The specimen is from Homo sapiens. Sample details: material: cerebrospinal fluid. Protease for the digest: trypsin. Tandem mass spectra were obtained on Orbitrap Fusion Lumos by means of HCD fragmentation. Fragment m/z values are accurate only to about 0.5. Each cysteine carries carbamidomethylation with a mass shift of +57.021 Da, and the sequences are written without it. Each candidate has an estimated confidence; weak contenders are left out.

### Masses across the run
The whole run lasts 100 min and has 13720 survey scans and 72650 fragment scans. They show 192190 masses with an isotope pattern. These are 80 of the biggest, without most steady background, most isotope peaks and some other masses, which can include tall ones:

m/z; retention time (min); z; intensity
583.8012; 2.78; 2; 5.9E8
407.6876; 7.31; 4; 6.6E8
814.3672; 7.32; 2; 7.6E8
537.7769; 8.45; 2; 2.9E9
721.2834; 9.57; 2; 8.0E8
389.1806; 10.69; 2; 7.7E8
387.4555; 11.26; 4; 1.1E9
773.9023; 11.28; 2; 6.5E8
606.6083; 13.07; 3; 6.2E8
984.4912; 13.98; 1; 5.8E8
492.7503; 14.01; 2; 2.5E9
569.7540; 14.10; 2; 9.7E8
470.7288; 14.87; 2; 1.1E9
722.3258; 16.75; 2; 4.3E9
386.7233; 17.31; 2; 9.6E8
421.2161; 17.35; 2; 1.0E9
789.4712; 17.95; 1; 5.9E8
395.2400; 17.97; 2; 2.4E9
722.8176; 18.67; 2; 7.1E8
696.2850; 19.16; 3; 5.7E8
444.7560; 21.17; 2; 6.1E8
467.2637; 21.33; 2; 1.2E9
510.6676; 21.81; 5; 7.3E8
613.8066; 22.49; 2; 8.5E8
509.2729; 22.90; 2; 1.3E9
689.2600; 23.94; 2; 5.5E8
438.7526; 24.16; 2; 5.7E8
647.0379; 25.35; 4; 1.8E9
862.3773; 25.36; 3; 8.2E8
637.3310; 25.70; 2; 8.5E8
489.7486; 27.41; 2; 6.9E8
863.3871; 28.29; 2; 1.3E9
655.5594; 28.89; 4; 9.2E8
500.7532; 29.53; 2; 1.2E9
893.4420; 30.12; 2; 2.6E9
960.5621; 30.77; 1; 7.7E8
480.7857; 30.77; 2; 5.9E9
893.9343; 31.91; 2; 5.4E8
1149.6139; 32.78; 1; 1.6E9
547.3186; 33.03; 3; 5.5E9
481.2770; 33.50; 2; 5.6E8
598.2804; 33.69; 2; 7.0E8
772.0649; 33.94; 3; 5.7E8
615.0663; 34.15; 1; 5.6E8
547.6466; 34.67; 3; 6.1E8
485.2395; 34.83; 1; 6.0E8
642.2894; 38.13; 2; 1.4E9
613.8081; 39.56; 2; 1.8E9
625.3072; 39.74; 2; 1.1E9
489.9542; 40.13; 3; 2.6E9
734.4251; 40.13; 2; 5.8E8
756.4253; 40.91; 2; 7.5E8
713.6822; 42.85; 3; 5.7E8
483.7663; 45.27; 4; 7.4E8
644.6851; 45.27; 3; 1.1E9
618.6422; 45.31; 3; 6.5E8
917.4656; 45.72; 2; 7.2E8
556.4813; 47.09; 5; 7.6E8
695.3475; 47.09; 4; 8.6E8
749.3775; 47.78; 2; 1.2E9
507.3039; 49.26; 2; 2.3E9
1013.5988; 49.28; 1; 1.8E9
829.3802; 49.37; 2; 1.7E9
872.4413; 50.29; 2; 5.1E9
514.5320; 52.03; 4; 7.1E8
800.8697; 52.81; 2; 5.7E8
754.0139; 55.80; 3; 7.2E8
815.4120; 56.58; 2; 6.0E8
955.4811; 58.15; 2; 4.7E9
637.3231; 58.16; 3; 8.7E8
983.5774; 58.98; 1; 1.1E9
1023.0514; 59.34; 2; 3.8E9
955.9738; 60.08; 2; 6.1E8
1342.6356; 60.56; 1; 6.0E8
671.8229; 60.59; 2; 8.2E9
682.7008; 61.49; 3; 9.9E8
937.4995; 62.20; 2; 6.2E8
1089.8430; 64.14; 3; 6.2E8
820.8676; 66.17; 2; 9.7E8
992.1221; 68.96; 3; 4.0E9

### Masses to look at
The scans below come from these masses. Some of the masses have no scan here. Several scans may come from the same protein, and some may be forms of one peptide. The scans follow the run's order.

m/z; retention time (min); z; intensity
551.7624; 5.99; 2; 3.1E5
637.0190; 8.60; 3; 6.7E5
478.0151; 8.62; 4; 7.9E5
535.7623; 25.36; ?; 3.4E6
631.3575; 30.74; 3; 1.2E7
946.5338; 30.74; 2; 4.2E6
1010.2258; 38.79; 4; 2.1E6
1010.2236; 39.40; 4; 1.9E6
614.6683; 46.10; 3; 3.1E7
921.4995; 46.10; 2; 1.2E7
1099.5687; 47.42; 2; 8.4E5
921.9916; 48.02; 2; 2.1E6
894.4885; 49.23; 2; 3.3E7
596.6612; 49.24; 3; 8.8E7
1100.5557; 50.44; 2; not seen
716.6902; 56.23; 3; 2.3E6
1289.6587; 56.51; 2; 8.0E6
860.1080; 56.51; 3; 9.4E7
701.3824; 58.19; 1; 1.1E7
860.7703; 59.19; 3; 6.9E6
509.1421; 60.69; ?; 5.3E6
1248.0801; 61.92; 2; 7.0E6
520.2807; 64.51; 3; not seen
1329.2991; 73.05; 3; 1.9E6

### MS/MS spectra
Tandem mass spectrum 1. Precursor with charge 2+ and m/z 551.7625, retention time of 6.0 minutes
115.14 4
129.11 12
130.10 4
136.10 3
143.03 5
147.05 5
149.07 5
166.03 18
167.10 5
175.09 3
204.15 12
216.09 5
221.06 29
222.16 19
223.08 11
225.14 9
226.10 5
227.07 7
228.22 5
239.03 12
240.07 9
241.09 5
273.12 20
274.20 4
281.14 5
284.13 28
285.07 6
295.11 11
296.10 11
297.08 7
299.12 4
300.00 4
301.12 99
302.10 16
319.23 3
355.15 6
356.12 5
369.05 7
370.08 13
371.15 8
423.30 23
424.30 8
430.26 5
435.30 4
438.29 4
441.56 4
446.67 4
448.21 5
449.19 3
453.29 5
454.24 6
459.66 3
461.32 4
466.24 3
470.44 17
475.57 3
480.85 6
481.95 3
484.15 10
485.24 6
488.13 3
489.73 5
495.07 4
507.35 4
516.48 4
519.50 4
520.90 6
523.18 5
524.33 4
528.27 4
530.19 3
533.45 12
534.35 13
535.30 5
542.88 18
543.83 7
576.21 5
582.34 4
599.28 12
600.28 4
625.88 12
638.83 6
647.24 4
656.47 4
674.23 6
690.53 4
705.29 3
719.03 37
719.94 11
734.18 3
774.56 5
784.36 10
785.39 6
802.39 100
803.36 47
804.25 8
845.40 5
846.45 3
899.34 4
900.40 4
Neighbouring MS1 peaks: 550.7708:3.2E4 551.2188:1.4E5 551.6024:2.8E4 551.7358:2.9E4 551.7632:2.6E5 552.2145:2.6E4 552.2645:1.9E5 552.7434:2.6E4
Peptide call: YHPEKEDGK
Confidence: secure, 99%
Lower-ranked matches: nothing close
Protein: Complement C3 (C3, P01024)
Annotation:
y1	147.05
y2	204.15
y3	319.23
y4	448.21
y5	576.21
y6	705.29
y7	802.39
y8^2+	470.44
b2	301.12
b6	784.36
b7	899.34
y1-H2O	129.11
y4-H2O	430.26
a2	273.12
a3	370.08
parent-H2O^2+	542.88
y7 iso1	803.36

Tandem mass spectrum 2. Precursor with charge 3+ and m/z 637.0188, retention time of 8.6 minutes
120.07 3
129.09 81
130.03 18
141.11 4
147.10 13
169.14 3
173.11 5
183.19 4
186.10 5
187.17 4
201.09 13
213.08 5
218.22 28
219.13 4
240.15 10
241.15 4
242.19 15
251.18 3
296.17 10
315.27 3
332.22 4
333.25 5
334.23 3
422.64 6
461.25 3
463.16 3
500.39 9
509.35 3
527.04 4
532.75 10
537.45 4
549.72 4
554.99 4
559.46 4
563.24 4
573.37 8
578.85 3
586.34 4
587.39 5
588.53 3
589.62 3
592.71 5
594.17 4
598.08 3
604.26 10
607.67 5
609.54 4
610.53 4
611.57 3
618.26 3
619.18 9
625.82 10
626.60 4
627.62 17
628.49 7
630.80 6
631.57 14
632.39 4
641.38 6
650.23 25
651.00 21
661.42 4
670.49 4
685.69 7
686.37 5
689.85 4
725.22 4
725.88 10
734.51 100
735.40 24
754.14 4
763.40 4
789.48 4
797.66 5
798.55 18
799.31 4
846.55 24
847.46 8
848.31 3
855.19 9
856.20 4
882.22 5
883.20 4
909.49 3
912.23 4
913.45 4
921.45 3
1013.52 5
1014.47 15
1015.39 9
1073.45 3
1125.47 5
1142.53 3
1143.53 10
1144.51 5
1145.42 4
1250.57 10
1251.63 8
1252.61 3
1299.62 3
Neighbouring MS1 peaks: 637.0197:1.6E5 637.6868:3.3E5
Peptide call: VTIKPAPETEKRPQ[Deamidated]DAK
Confidence: probable, 85%
Lower-ranked matches: nothing close
Protein: Complement C3 (C3, P01024)
Annotation:
y1	147.10
y2	218.22
y3	333.25
y9	1073.45
y9^2+	537.45
y11	1299.62
y11^2+	650.23
y13^2+	734.51
y14^2+	798.55
y14^3+	532.75
y15^2+	855.19
y16^3+	604.26
b2	201.09
b15^2+	846.55
y1-H2O	129.09
b3-H2O	296.17
a2	173.11

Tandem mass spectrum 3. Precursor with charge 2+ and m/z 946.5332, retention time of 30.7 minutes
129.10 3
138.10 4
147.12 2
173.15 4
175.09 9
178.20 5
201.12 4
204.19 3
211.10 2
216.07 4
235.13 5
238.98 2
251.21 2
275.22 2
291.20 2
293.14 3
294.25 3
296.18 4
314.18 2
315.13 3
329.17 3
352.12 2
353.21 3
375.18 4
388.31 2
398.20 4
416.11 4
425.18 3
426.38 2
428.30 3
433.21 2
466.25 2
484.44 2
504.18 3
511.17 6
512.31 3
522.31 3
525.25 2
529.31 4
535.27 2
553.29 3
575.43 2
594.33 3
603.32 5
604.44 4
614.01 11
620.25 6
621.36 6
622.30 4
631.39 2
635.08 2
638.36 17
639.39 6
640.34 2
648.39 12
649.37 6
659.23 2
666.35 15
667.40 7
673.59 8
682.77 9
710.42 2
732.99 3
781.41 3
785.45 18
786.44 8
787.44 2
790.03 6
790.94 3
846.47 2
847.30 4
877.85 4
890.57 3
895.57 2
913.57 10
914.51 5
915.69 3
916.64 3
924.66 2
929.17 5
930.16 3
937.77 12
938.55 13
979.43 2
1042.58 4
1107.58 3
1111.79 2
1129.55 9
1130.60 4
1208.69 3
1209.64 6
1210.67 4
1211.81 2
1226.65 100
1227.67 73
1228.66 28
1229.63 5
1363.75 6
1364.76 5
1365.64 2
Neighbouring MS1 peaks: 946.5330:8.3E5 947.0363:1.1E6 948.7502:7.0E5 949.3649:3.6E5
Peptide call: LSINTHPSQ[Deamidated]KPLSITVR
Confidence: secure, 99%
Lower-ranked matches: nothing close
Protein: Complement C3 (C3, P01024)
Annotation:
y1	175.09
y3	375.18
y5	575.43
y7	785.45
y8	913.57
y9	1042.58
y10	1129.55
y11	1226.65
y11^2+	614.01
y12	1363.75
y12^2+	682.77
y15^2+	846.47
b2	201.12
b3	314.18
b4	428.30
b5	529.31
b6	666.35
b9	979.43
b10	1107.58
y8-H2O	895.57
y11-H2O	1208.69
y11-NH3	1209.64
y12-H2O^2+	673.59
b3-H2O	296.18
b5-H2O	511.17
b6-H2O	648.39
a2	173.15
a6	638.36
parent-H2O^2+	937.77
b6 iso1	667.40
y7 iso1	786.44
y8 iso1	914.51
y10 iso1	1130.60
y11-NH3 iso1	1210.67
y11 iso1	1227.67
y12 iso1	1364.76

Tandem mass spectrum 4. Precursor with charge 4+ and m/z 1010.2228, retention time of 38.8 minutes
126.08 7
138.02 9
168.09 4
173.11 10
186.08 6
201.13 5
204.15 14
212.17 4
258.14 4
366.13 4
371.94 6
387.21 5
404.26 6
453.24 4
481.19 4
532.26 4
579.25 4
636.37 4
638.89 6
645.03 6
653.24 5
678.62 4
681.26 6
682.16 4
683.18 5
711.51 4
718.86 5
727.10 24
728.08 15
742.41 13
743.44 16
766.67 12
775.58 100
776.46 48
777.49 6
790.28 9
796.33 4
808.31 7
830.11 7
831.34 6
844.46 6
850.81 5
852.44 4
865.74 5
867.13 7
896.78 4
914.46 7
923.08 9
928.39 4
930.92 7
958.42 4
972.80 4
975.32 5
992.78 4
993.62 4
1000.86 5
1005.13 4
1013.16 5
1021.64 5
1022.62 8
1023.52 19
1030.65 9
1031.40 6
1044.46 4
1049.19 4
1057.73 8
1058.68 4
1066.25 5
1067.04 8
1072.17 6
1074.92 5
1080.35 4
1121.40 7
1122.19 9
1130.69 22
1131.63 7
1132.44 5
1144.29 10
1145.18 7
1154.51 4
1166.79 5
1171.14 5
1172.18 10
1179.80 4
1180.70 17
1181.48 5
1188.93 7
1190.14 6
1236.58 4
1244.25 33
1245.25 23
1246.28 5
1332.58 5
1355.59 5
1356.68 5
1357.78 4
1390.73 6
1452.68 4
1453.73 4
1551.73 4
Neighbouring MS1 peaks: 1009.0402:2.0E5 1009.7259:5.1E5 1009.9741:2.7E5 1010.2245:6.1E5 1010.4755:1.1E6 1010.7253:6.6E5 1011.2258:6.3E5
Peptide call: SLPMDHPDSSQHGPPFEGQ[Deamidated]SQVQPPPSQEATPLQQEK via the M+1 peak
Confidence: uncertain, 45%
Lower-ranked matches: SLPMDHPDSSQHGPPFEGQSQVQPPPSQ[Deamidated]EATPLQQEK via the M+1 peak (uncertain, 45%)
Protein: Extracellular matrix protein 1 (ECM1, Q16610)
Annotation for the first candidate:
y3	404.26
y4	532.26
y6	742.41
y8	914.46
y12	1355.59
y13	1452.68
y13^2+	727.10
y14^2+	775.58
b2	201.13
b6	681.26
b12	1332.58
b19^2+	1023.52
b20^2+	1067.04
b21^2+	1130.69
b22^2+	1180.70
b23^2+	1244.25
y3-NH3	387.21
b21-H2O^2+	1122.19
a2	173.11
y12 iso1	1356.68
y13 iso1	1453.73

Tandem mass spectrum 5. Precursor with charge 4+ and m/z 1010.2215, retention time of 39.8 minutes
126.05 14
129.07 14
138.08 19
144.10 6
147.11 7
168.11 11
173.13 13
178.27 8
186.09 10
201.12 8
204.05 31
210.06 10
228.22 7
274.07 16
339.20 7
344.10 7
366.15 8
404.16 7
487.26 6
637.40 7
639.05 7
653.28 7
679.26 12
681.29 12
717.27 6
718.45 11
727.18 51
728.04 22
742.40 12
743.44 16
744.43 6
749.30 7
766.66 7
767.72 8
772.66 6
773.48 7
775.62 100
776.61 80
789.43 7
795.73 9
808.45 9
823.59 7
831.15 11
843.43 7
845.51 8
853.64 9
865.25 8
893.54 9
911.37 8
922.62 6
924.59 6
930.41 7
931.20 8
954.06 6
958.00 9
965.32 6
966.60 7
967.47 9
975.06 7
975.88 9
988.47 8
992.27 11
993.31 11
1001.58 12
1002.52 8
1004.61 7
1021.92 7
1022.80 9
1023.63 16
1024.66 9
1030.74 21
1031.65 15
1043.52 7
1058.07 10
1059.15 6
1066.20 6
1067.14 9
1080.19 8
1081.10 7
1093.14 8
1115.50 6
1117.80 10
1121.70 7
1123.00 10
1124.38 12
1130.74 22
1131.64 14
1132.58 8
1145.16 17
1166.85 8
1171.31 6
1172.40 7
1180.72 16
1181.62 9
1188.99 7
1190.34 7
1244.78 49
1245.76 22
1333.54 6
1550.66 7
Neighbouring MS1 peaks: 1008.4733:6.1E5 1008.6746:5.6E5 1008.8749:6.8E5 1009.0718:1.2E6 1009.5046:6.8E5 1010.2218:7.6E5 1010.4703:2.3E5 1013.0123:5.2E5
Peptide call: SLPMDHPDSSQ[Deamidated]HGPPFEGQSQVQPPPSQEATPLQQEK via the M+1 peak
Confidence: uncertain, 45%
Lower-ranked matches: SLPMDHPDSSQHGPPFEGQSQVQPPPSQ[Deamidated]EATPLQQEK via the M+1 peak (outside chance, 30%)
Protein: Extracellular matrix protein 1 (ECM1, Q16610), if the peptide is right
Annotation for the first candidate:
y1	147.11
y3	404.16
y6	742.40
y7	843.43
y9	1043.52
y13^2+	727.18
y14^2+	775.62
b2	201.12
b6	681.29
b8	893.54
b12	1333.54
b17^2+	931.20
b19^2+	1023.63
b20^2+	1067.14
b22^2+	1180.72
b23^2+	1244.78
y1-H2O	129.07
y20-H2O^2+	1080.19
b20-H2O^2+	1058.07
a2	173.13
a6	653.28

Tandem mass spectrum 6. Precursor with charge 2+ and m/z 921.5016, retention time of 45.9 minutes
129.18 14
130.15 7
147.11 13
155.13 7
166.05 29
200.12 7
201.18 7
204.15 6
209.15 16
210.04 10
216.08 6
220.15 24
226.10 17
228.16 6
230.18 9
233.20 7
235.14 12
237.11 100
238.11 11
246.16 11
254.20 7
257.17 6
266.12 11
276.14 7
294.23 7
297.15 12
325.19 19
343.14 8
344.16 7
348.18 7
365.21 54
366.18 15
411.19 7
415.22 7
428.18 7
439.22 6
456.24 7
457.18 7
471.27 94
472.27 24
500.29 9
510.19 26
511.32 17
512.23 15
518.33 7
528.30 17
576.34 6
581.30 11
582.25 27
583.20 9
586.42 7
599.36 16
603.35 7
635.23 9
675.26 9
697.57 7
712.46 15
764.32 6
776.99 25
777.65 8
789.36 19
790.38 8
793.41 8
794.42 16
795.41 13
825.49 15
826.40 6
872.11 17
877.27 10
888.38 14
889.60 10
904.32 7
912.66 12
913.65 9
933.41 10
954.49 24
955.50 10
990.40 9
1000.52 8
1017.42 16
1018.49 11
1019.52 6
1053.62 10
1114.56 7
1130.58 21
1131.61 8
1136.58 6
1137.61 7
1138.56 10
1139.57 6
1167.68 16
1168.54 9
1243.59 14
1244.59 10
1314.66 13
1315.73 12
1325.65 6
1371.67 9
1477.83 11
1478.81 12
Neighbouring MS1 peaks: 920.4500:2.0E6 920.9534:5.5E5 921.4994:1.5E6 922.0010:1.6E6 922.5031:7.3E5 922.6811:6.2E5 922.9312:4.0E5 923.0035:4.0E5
Peptide call: VHQYFNVELIQPGAVK
Confidence: secure, 99%
Lower-ranked matches: nothing close
Protein: Complement C3 (C3, P01024)
Annotation:
y1	147.11
y2	246.16
y5	471.27
y6	599.36
y7	712.46
y8	825.49
y9	954.49
y10	1053.62
y11	1167.68
y12	1314.66
y13	1477.83
y15^2+	872.11
b2	237.11
b3	365.21
b4	528.30
b5	675.26
b6	789.36
b7	888.38
b8	1017.42
b9	1130.58
b10	1243.59
b11	1371.67
y1-H2O	129.18
y2-H2O	228.16
y6-H2O	581.30
y10-H2O^2+	518.33
b3-NH3	348.18
b4-H2O	510.19
b8-NH3	1000.52
a2	209.15
a4	500.29
parent-H2O^2+	912.66
b3 iso1	366.18
y5 iso1	472.27
b6 iso1	790.38
y8 iso1	826.40
y9 iso1	955.50
b8 iso1	1018.49
b9 iso1	1131.61
y11 iso1	1168.54
b10 iso1	1244.59
y12 iso1	1315.73
y13 iso1	1478.81

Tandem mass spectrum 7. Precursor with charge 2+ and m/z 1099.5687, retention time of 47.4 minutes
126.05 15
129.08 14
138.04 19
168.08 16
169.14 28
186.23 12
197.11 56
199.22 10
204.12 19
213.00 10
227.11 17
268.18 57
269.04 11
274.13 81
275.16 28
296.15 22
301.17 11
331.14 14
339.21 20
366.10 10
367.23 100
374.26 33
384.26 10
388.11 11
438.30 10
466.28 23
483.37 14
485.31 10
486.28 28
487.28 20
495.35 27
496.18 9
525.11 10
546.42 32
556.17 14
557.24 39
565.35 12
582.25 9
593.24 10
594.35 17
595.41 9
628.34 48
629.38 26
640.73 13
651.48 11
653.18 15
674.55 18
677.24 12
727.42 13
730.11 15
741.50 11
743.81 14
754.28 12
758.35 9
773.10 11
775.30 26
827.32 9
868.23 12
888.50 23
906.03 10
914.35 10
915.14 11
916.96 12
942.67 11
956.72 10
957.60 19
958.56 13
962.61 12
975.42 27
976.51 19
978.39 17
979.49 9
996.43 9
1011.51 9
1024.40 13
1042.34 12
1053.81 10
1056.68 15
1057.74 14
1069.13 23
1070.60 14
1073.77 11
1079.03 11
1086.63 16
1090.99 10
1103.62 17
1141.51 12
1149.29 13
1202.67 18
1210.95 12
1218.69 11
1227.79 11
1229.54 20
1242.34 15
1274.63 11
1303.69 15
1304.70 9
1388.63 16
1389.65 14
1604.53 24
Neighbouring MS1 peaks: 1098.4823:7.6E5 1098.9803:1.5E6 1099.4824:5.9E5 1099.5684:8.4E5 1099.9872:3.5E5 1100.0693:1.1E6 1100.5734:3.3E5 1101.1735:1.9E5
Peptide call: VPVAVQGEDTVQSLTQGDGVAK
Confidence: secure, 99%
Lower-ranked matches: nothing close
Protein: Complement C3 (C3, P01024)
Annotation:
y4	374.26
y6	546.42
y8	775.30
y9	888.50
y10	975.42
y11	1103.62
y12	1202.67
y13	1303.69
b2	197.11
b3	296.15
b4	367.23
b5	466.28
b6	594.35
b7	651.48
b10	996.43
y1-H2O	129.08
y8-NH3	758.35
b10-H2O	978.39
a2	169.14
a3	268.18
a4	339.21
a5	438.30
y10 iso1	976.51
y13 iso1	1304.70

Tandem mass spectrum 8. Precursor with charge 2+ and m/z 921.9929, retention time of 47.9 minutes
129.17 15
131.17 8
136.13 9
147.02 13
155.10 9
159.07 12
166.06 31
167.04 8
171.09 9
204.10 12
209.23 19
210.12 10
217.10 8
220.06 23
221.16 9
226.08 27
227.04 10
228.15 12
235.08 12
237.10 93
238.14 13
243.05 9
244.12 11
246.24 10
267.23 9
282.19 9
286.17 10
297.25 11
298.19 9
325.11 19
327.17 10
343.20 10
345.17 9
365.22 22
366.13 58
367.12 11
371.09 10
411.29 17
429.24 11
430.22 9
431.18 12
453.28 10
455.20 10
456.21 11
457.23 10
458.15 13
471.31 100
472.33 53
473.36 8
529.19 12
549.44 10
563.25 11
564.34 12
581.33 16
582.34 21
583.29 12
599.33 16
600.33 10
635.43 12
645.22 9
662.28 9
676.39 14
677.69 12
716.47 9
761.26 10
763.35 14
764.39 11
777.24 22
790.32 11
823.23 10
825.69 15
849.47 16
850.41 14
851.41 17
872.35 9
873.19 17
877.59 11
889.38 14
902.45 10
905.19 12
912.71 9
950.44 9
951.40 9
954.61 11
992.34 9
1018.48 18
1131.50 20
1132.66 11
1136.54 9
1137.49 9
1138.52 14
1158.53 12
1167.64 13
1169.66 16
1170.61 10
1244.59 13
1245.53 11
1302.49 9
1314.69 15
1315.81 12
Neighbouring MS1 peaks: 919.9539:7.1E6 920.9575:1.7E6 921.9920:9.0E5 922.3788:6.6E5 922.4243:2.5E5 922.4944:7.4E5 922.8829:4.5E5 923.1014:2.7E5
Against scan 6, this peptide measures about 0.98 Da heavier. The peaks in common include scan 6's b2, y1, y2, y5, y6, y9, y11 and y12.
Peptide call: VHQ[Deamidated]YFNVELIQPGAVK
Confidence: secure, 98%
Lower-ranked matches: nothing close
Protein: Complement C3 (C3, P01024)
Annotation:
y1	147.02
y2	246.24
y5	471.31
y6	599.33
y9	954.61
y11	1167.64
y12	1314.69
b2	237.10
b3	366.13
b4	529.19
b5	676.39
b6	790.32
b7	889.38
b8	1018.48
b9	1131.50
b10	1244.59
y2-H2O	228.15
y5-H2O	453.28
y6-H2O	581.33
y6-NH3	582.34
b7-NH3	872.35
imm(Y)	136.13
b3 iso1	367.12
b9 iso1	1132.66
b10 iso1	1245.53
y12 iso1	1315.81

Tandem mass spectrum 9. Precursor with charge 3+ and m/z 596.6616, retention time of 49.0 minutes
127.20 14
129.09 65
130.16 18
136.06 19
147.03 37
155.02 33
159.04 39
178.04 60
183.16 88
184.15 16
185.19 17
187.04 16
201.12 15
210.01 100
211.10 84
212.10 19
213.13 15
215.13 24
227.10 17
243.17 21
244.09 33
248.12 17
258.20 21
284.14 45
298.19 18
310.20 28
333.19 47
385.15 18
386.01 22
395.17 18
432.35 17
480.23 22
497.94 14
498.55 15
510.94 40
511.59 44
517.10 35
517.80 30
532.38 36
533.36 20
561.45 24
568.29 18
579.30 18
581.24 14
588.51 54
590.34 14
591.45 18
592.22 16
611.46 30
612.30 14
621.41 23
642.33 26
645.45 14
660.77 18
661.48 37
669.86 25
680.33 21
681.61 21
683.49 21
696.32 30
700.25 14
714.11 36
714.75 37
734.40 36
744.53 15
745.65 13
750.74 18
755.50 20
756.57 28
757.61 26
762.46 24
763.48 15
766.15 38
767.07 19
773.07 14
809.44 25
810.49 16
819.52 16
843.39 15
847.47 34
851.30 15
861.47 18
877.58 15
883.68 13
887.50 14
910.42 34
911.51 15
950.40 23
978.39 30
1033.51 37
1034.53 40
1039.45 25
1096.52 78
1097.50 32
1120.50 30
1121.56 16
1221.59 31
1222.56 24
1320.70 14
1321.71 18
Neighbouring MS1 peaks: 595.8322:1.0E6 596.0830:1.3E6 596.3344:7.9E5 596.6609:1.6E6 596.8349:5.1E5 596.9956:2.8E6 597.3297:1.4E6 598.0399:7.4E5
Peptide call: SGIPIVTSPYQIHFTK
Confidence: secure, 99%
Lower-ranked matches: nothing close
Protein: Complement C3 (C3, P01024)
Annotation:
y1	147.03
y2	248.12
y3	395.17
y4	532.38
y5	645.45
y8	1033.51
y8^2+	517.10
y9	1120.50
y10	1221.59
y10^2+	611.46
y11	1320.70
y11^2+	660.77
y13^2+	766.15
y13^3+	510.94
y15^2+	851.30
b3	258.20
b8	755.50
y1-H2O	129.09
imm(Y)	136.06
y9 iso1	1121.56
y10 iso1	1222.56

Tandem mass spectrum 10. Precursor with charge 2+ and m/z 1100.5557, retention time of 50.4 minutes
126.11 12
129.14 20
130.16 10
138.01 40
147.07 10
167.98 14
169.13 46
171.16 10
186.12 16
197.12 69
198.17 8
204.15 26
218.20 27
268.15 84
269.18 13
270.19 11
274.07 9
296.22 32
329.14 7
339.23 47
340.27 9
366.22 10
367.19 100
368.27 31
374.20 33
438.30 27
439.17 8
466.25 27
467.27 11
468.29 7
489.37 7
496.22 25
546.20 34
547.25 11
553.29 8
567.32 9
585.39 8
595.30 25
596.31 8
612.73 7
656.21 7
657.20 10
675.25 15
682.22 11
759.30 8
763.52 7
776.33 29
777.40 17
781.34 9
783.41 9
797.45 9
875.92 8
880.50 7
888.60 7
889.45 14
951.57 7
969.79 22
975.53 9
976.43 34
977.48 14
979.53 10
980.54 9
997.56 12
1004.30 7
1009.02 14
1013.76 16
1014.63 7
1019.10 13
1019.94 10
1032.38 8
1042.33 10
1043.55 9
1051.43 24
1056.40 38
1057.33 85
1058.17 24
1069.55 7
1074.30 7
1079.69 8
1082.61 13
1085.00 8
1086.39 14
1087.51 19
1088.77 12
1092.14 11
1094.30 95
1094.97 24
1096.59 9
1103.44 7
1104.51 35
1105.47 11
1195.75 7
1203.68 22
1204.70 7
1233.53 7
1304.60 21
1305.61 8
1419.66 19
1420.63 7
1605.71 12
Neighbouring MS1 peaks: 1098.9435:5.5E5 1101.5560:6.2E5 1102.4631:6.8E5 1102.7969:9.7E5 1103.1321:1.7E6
Against scan 7, this peptide measures about 1.97 Da heavier. Recurring here: that scan's b2, b3, b4, b5, y4 and y6.
Peptide call: VPVAVQ[Deamidated]GEDTVQSLTQ[Deamidated]GDGVAK
Confidence: secure, 98%
Lower-ranked matches: nothing close
Protein: Complement C3 (C3, P01024)
Annotation:
y1	147.07
y2	218.20
y4	374.20
y5	489.37
y6	546.20
y7	675.25
y8	776.33
y9	889.45
y10	976.43
y11	1104.51
y12	1203.68
y13	1304.60
y14	1419.66
y16	1605.71
b2	197.12
b3	296.22
b4	367.19
b5	466.25
b6	595.30
b8	781.34
b10	997.56
b11	1096.59
y1-H2O	129.14
y8-NH3	759.30
y11-NH3	1087.51
b10-H2O	979.53
a2	169.13
a3	268.15
a4	339.23
a5	438.30
a6	567.32
b4 iso1	368.27
b5 iso1	467.27
y6 iso1	547.25
b6 iso1	596.31
y8 iso1	777.40
y10 iso1	977.48
y11 iso1	1105.47
y12 iso1	1204.70
y13 iso1	1305.61
y14 iso1	1420.63

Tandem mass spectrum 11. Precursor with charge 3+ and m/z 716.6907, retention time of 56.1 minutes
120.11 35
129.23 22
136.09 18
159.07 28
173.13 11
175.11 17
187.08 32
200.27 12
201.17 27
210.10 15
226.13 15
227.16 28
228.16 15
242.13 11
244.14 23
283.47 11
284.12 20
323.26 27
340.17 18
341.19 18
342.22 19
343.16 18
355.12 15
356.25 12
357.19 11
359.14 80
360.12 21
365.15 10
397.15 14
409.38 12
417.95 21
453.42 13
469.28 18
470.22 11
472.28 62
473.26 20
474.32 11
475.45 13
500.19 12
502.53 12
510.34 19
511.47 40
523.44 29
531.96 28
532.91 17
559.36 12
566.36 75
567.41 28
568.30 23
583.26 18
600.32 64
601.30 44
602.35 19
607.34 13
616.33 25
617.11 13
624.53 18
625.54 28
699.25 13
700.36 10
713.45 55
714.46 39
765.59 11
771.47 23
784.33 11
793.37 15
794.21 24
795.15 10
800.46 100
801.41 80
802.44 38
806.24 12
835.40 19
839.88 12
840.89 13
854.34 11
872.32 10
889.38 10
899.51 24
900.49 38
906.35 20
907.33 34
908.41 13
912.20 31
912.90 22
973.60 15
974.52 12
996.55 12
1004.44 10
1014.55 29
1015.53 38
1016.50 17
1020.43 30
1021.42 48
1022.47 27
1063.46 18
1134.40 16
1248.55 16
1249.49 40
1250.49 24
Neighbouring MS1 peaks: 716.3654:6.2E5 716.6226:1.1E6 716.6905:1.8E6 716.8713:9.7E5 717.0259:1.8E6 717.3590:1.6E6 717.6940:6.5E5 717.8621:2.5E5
Peptide call: DAPDHQELN[Deamidated]LDVSLQLPSR
Confidence: uncertain, 50%
Lower-ranked matches: DAPDHQELNLDVSLQ[Deamidated]LPSR (outside chance, 25%); DAPDHQ[Deamidated]ELNLDVSLQLPSR (outside chance, 15%)
Protein: Complement C3 (C3, P01024)
Annotation for the first candidate:
y1	175.11
y3	359.14
y4	472.28
y5	600.32
y6	713.45
y7	800.46
y8	899.51
y9	1014.55
b2	187.08
b3	284.12
b7	793.37
b7^2+	397.15
b8	906.35
b9	1021.42
b9^2+	511.47
b10	1134.40
b11	1249.49
b11^2+	625.54
y2-H2O	244.14
y3-H2O	341.19
y5-NH3	583.26
b8-NH3	889.38
a2	159.07
y3 iso1	360.12
y4 iso1	473.26
b9 iso1	1022.47
b11 iso1	1250.49

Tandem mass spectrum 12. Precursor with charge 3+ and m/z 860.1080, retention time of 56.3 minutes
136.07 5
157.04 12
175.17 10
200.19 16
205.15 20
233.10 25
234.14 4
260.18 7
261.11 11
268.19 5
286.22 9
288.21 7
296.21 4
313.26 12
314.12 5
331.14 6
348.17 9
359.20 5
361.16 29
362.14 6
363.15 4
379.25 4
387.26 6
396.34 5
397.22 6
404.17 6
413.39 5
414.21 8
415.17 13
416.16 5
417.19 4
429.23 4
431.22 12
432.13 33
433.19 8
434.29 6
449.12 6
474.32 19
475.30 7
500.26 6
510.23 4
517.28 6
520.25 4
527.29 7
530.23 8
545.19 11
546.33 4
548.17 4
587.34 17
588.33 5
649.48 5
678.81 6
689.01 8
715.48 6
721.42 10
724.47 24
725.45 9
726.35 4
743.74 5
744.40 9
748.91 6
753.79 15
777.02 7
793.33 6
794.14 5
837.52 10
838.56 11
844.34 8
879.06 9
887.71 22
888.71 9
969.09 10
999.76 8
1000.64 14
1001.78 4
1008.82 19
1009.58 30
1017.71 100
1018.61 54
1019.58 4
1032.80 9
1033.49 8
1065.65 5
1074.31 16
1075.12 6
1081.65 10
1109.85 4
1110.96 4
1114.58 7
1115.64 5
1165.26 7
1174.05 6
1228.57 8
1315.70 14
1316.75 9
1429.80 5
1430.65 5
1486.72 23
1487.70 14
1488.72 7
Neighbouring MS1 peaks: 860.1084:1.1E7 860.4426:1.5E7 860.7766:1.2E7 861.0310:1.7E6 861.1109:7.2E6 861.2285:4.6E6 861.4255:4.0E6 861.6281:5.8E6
Peptide call: TMQALPYSTVGNSNNYLHLSVLR
Confidence: secure, 99%
Lower-ranked matches: nothing close
Protein: Complement C3 (C3, P01024)
Annotation:
y1	175.17
y2	288.21
y3	387.26
y4	474.32
y5	587.34
y6	724.47
y7	837.52
y8	1000.64
y9	1114.58
y10	1228.57
y11	1315.70
y12	1429.80
y12^2+	715.48
y13	1486.72
y16^2+	887.71
y17^2+	969.09
y18^2+	1017.71
y19^2+	1074.31
b2	233.10
b3	361.16
b4	432.13
b5	545.19
y1-H2O	157.04
b4-H2O	414.21
b4-NH3	415.17
b5-H2O	527.29
a2	205.15
a4	404.17
a5	517.28
imm(Y)	136.07
b3 iso1	362.14
b4 iso1	433.19
y4 iso1	475.30
b5 iso1	546.33
y5 iso1	588.33
y6 iso1	725.45
y8 iso1	1001.78
y9 iso1	1115.64
y11 iso1	1316.75
y12 iso1	1430.65
y13 iso1	1487.70

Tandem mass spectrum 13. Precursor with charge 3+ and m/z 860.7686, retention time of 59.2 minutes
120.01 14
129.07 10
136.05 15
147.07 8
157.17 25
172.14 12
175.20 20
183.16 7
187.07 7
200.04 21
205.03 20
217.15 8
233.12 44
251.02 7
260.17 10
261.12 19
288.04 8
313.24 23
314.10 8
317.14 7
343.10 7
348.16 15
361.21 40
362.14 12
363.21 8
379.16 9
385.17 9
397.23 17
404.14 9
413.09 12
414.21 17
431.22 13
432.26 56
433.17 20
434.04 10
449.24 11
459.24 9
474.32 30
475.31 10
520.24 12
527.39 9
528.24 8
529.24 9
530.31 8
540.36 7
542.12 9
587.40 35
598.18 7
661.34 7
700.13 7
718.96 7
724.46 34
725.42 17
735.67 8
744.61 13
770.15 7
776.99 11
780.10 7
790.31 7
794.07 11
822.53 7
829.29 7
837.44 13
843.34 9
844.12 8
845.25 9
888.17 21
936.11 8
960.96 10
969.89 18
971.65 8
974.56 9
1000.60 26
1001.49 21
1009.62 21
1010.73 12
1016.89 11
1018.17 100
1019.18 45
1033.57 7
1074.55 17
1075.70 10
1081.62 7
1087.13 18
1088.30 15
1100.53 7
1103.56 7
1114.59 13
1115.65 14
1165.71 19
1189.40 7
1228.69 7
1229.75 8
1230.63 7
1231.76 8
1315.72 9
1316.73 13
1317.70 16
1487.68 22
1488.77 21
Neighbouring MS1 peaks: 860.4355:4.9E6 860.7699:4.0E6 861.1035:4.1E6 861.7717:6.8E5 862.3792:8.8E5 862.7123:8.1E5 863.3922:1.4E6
Peptide call: TMQALPYSTVGNSNN[Deamidated]YLHLSVLR via the M+1 peak
Confidence: probable, 90%
Lower-ranked matches: nothing close
Protein: Complement C3 (C3, P01024)
Annotation:
y1	175.20
y4	474.32
y5	587.40
y6	724.46
y7	837.44
y8	1000.60
y9	1115.65
y10	1229.75
y11	1316.73
y13	1487.68
y13^2+	744.61
y14^2+	794.07
y16^2+	888.17
y18^2+	1018.17
b2	233.12
b3	361.21
b4	432.26
b15^2+	790.31
y1-H2O	157.17
b3-H2O	343.10
b4-H2O	414.21
a2	205.03
y19^2+ or b10-H2O	1074.55
imm(Y)	136.05
b3 iso1	362.14
b4 iso1	433.17
y4 iso1	475.31
y6 iso1	725.42
y13 iso1	1488.77

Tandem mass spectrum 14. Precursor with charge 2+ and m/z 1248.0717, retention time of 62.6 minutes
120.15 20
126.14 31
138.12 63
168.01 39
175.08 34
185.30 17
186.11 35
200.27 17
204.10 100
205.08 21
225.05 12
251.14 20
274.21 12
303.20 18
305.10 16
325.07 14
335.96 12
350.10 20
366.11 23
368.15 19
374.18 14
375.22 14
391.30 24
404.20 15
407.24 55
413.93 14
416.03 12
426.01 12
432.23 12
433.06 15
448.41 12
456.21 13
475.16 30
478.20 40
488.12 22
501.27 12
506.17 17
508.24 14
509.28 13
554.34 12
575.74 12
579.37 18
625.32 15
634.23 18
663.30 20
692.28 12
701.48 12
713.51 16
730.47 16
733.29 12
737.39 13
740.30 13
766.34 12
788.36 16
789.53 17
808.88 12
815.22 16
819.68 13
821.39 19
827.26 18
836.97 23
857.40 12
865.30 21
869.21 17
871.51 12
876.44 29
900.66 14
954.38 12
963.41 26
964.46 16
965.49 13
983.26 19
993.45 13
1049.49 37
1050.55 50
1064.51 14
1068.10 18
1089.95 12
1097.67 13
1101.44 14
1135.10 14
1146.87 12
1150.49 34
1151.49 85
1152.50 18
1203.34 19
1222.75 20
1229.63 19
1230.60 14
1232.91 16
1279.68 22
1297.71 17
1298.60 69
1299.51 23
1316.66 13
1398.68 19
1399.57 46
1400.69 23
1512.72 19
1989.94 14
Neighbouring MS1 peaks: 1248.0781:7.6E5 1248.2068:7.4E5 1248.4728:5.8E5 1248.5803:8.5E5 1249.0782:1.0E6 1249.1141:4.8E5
Peptide call: DYAGVFSDAGLTFTSSSGQQ[Deamidated]TAQR
Confidence: uncertain, 55%
Lower-ranked matches: DYAGVFSDAGLTFTSSSGQ[Deamidated]QTAQR (uncertain, 40%)
Protein: Complement C3 (C3, P01024)
Annotation for the first candidate:
y1	175.08
y2	303.20
y3	374.18
y4	475.16
y8	876.44
y9	963.41
y10	1050.55
y11	1151.49
y12	1298.60
y13	1399.57
y14	1512.72
y19	1989.94
b3	350.10
b4	407.24
b5	506.17
b7	740.30
b10	983.26
b5-H2O	488.12
a2	251.14
a5	478.20
a6	625.32
a8	827.26
imm(F)	120.15
y9 iso1	964.46
y11 iso1	1152.50
y12 iso1	1299.51
y13 iso1	1400.69

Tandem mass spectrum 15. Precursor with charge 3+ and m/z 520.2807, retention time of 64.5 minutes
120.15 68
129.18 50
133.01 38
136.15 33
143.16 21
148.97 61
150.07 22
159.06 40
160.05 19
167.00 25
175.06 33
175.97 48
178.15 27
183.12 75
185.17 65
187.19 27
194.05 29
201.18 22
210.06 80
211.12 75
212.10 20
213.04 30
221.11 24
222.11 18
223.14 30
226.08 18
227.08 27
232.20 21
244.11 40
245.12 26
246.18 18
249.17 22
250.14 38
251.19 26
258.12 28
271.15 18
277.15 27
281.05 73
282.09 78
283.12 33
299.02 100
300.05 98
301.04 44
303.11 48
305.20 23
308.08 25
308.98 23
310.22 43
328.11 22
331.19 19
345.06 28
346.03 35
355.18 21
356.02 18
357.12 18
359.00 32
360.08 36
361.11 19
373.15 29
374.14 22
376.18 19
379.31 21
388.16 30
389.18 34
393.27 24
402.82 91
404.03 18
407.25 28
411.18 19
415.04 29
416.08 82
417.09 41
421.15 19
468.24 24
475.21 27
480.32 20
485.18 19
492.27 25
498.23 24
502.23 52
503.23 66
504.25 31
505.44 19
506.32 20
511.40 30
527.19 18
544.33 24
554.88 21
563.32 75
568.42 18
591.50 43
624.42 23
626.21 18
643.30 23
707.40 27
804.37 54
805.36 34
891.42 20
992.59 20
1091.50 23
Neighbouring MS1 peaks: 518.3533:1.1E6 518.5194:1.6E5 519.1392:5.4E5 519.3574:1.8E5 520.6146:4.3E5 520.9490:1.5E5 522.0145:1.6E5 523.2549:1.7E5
Compared with scan 9, this peptide measures about 229.14 Da lighter. The peaks in common include scan 9's b3. Moved by the same mass: scan 9's y4 to 303.11 (y2 here), y5 to 416.08 (y3 here), y8 to 804.37 (y6 here), y9 to 891.42 (y7 here), y10 to 992.59 (y8 here).
Peptide call: SGIPIVTSPYQIHF
Confidence: probable, 90%
Lower-ranked matches: nothing close
Protein: Complement C3 (C3, P01024)
Annotation:
y2	303.11
y3	416.08
y4	544.33
y5	707.40
y6	804.37
y7	891.42
y8	992.59
y9	1091.50
b3	258.12
b4	355.18
b5	468.24
y4-NH3	527.19
imm(F)	120.15
imm(Y)	136.15
y6 iso1	805.36

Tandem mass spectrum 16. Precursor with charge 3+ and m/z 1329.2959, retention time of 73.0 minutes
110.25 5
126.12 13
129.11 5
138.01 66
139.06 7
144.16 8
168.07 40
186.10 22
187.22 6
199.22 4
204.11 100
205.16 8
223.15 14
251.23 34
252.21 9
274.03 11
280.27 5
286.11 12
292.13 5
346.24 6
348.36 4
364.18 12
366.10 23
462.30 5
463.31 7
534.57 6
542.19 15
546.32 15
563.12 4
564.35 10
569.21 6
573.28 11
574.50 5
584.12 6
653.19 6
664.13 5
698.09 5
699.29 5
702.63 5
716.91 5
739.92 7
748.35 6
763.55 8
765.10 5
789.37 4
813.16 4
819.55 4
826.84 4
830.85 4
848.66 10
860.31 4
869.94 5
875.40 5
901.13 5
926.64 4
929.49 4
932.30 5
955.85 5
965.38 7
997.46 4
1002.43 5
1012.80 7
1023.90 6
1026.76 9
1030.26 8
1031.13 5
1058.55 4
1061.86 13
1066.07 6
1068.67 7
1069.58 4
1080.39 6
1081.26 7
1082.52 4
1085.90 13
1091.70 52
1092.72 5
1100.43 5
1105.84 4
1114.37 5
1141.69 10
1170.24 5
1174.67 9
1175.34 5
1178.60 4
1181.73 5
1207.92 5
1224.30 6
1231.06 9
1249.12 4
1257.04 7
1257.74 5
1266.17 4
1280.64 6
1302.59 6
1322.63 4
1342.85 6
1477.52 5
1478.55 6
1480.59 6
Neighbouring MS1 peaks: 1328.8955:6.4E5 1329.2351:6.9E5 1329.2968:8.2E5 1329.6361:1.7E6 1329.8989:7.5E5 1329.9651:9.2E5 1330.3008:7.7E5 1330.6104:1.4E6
Peptide call: HLIVTPSGCGEQ[Deamidated]NMIGMTPTVIAVHYLDETEQ[Deamidated]WEK
Confidence: favoured, 65%
Lower-ranked matches: HLIVTPSGCGEQNMIGMTPTVIAVHYLDETEQ[Deamidated]WEK via the M+1 peak (outside chance, 15%); HLIVTPSGCGEQN[Deamidated]MIGMTPTVIAVHYLDETEQ[Deamidated]WEK (outside chance, 10%)
Protein: Complement C3 (C3, P01024)
Annotation for the first candidate:
y3	462.30
y9	1178.60
y11	1478.55
y20^2+	1174.67
y21^2+	1231.06
y30^3+	1141.69
b2	251.23
b2^2+	126.12
b3	364.18
b4	463.31
b5	564.35
b7	748.35
b9	965.38
b12	1280.64
b14^2+	763.55
b16^2+	848.66
y1-H2O	129.11
y4-H2O	573.28
b3-H2O	346.24
b5-H2O	546.32
a2	223.15

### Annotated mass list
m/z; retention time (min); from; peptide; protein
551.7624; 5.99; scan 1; YHPEKEDGK; C3
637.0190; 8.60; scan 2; VTIKPAPETEKRPQ[Deamidated]DAK; C3
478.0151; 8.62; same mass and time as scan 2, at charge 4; VTIKPAPETEKRPQ[Deamidated]DAK; C3
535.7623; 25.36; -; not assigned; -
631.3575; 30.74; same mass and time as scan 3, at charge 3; LSINTHPSQ[Deamidated]KPLSITVR; C3
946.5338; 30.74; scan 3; LSINTHPSQ[Deamidated]KPLSITVR; C3
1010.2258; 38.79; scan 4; SLPMDHPDSSQHGPPFEGQ[Deamidated]SQVQPPPSQEATPLQQEK via the M+1 peak (uncertain); ECM1
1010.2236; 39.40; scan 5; SLPMDHPDSSQ[Deamidated]HGPPFEGQSQVQPPPSQEATPLQQEK via the M+1 peak (only a guess); ECM1, if the peptide is right
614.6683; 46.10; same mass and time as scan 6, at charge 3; VHQYFNVELIQPGAVK; C3
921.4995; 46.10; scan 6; VHQYFNVELIQPGAVK; C3
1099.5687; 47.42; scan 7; VPVAVQGEDTVQSLTQGDGVAK; C3
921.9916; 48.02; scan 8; VHQ[Deamidated]YFNVELIQPGAVK; C3
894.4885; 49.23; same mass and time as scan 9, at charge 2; SGIPIVTSPYQIHFTK; C3
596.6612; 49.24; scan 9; SGIPIVTSPYQIHFTK; C3
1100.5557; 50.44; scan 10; VPVAVQ[Deamidated]GEDTVQSLTQ[Deamidated]GDGVAK; C3
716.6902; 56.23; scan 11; DAPDHQELN[Deamidated]LDVSLQLPSR (site uncertain); C3
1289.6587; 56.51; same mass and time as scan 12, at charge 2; TMQALPYSTVGNSNNYLHLSVLR; C3
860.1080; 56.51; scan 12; TMQALPYSTVGNSNNYLHLSVLR; C3
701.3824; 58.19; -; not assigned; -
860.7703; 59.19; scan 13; TMQALPYSTVGNSNN[Deamidated]YLHLSVLR via the M+1 peak; C3
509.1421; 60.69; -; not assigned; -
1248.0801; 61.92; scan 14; DYAGVFSDAGLTFTSSSGQQ[Deamidated]TAQR (site uncertain); C3
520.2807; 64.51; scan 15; SGIPIVTSPYQIHF; C3
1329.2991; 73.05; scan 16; HLIVTPSGCGEQ[Deamidated]NMIGMTPTVIAVHYLDETEQ[Deamidated]WEK (modification uncertain); C3

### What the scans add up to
- Scans 1, 2, 3, 6, 7, 8, 9, 10, 11, 12, 13, 14, 15 and 16: 11 peptides of Complement C3 (C3, P01024). These scans cover residues 344-359, 387-425, 440-462, 634-657, 1002-1036, 1285-1303, 1365-1381, 1463-1478 and 1493-1501 of its 1663 residues.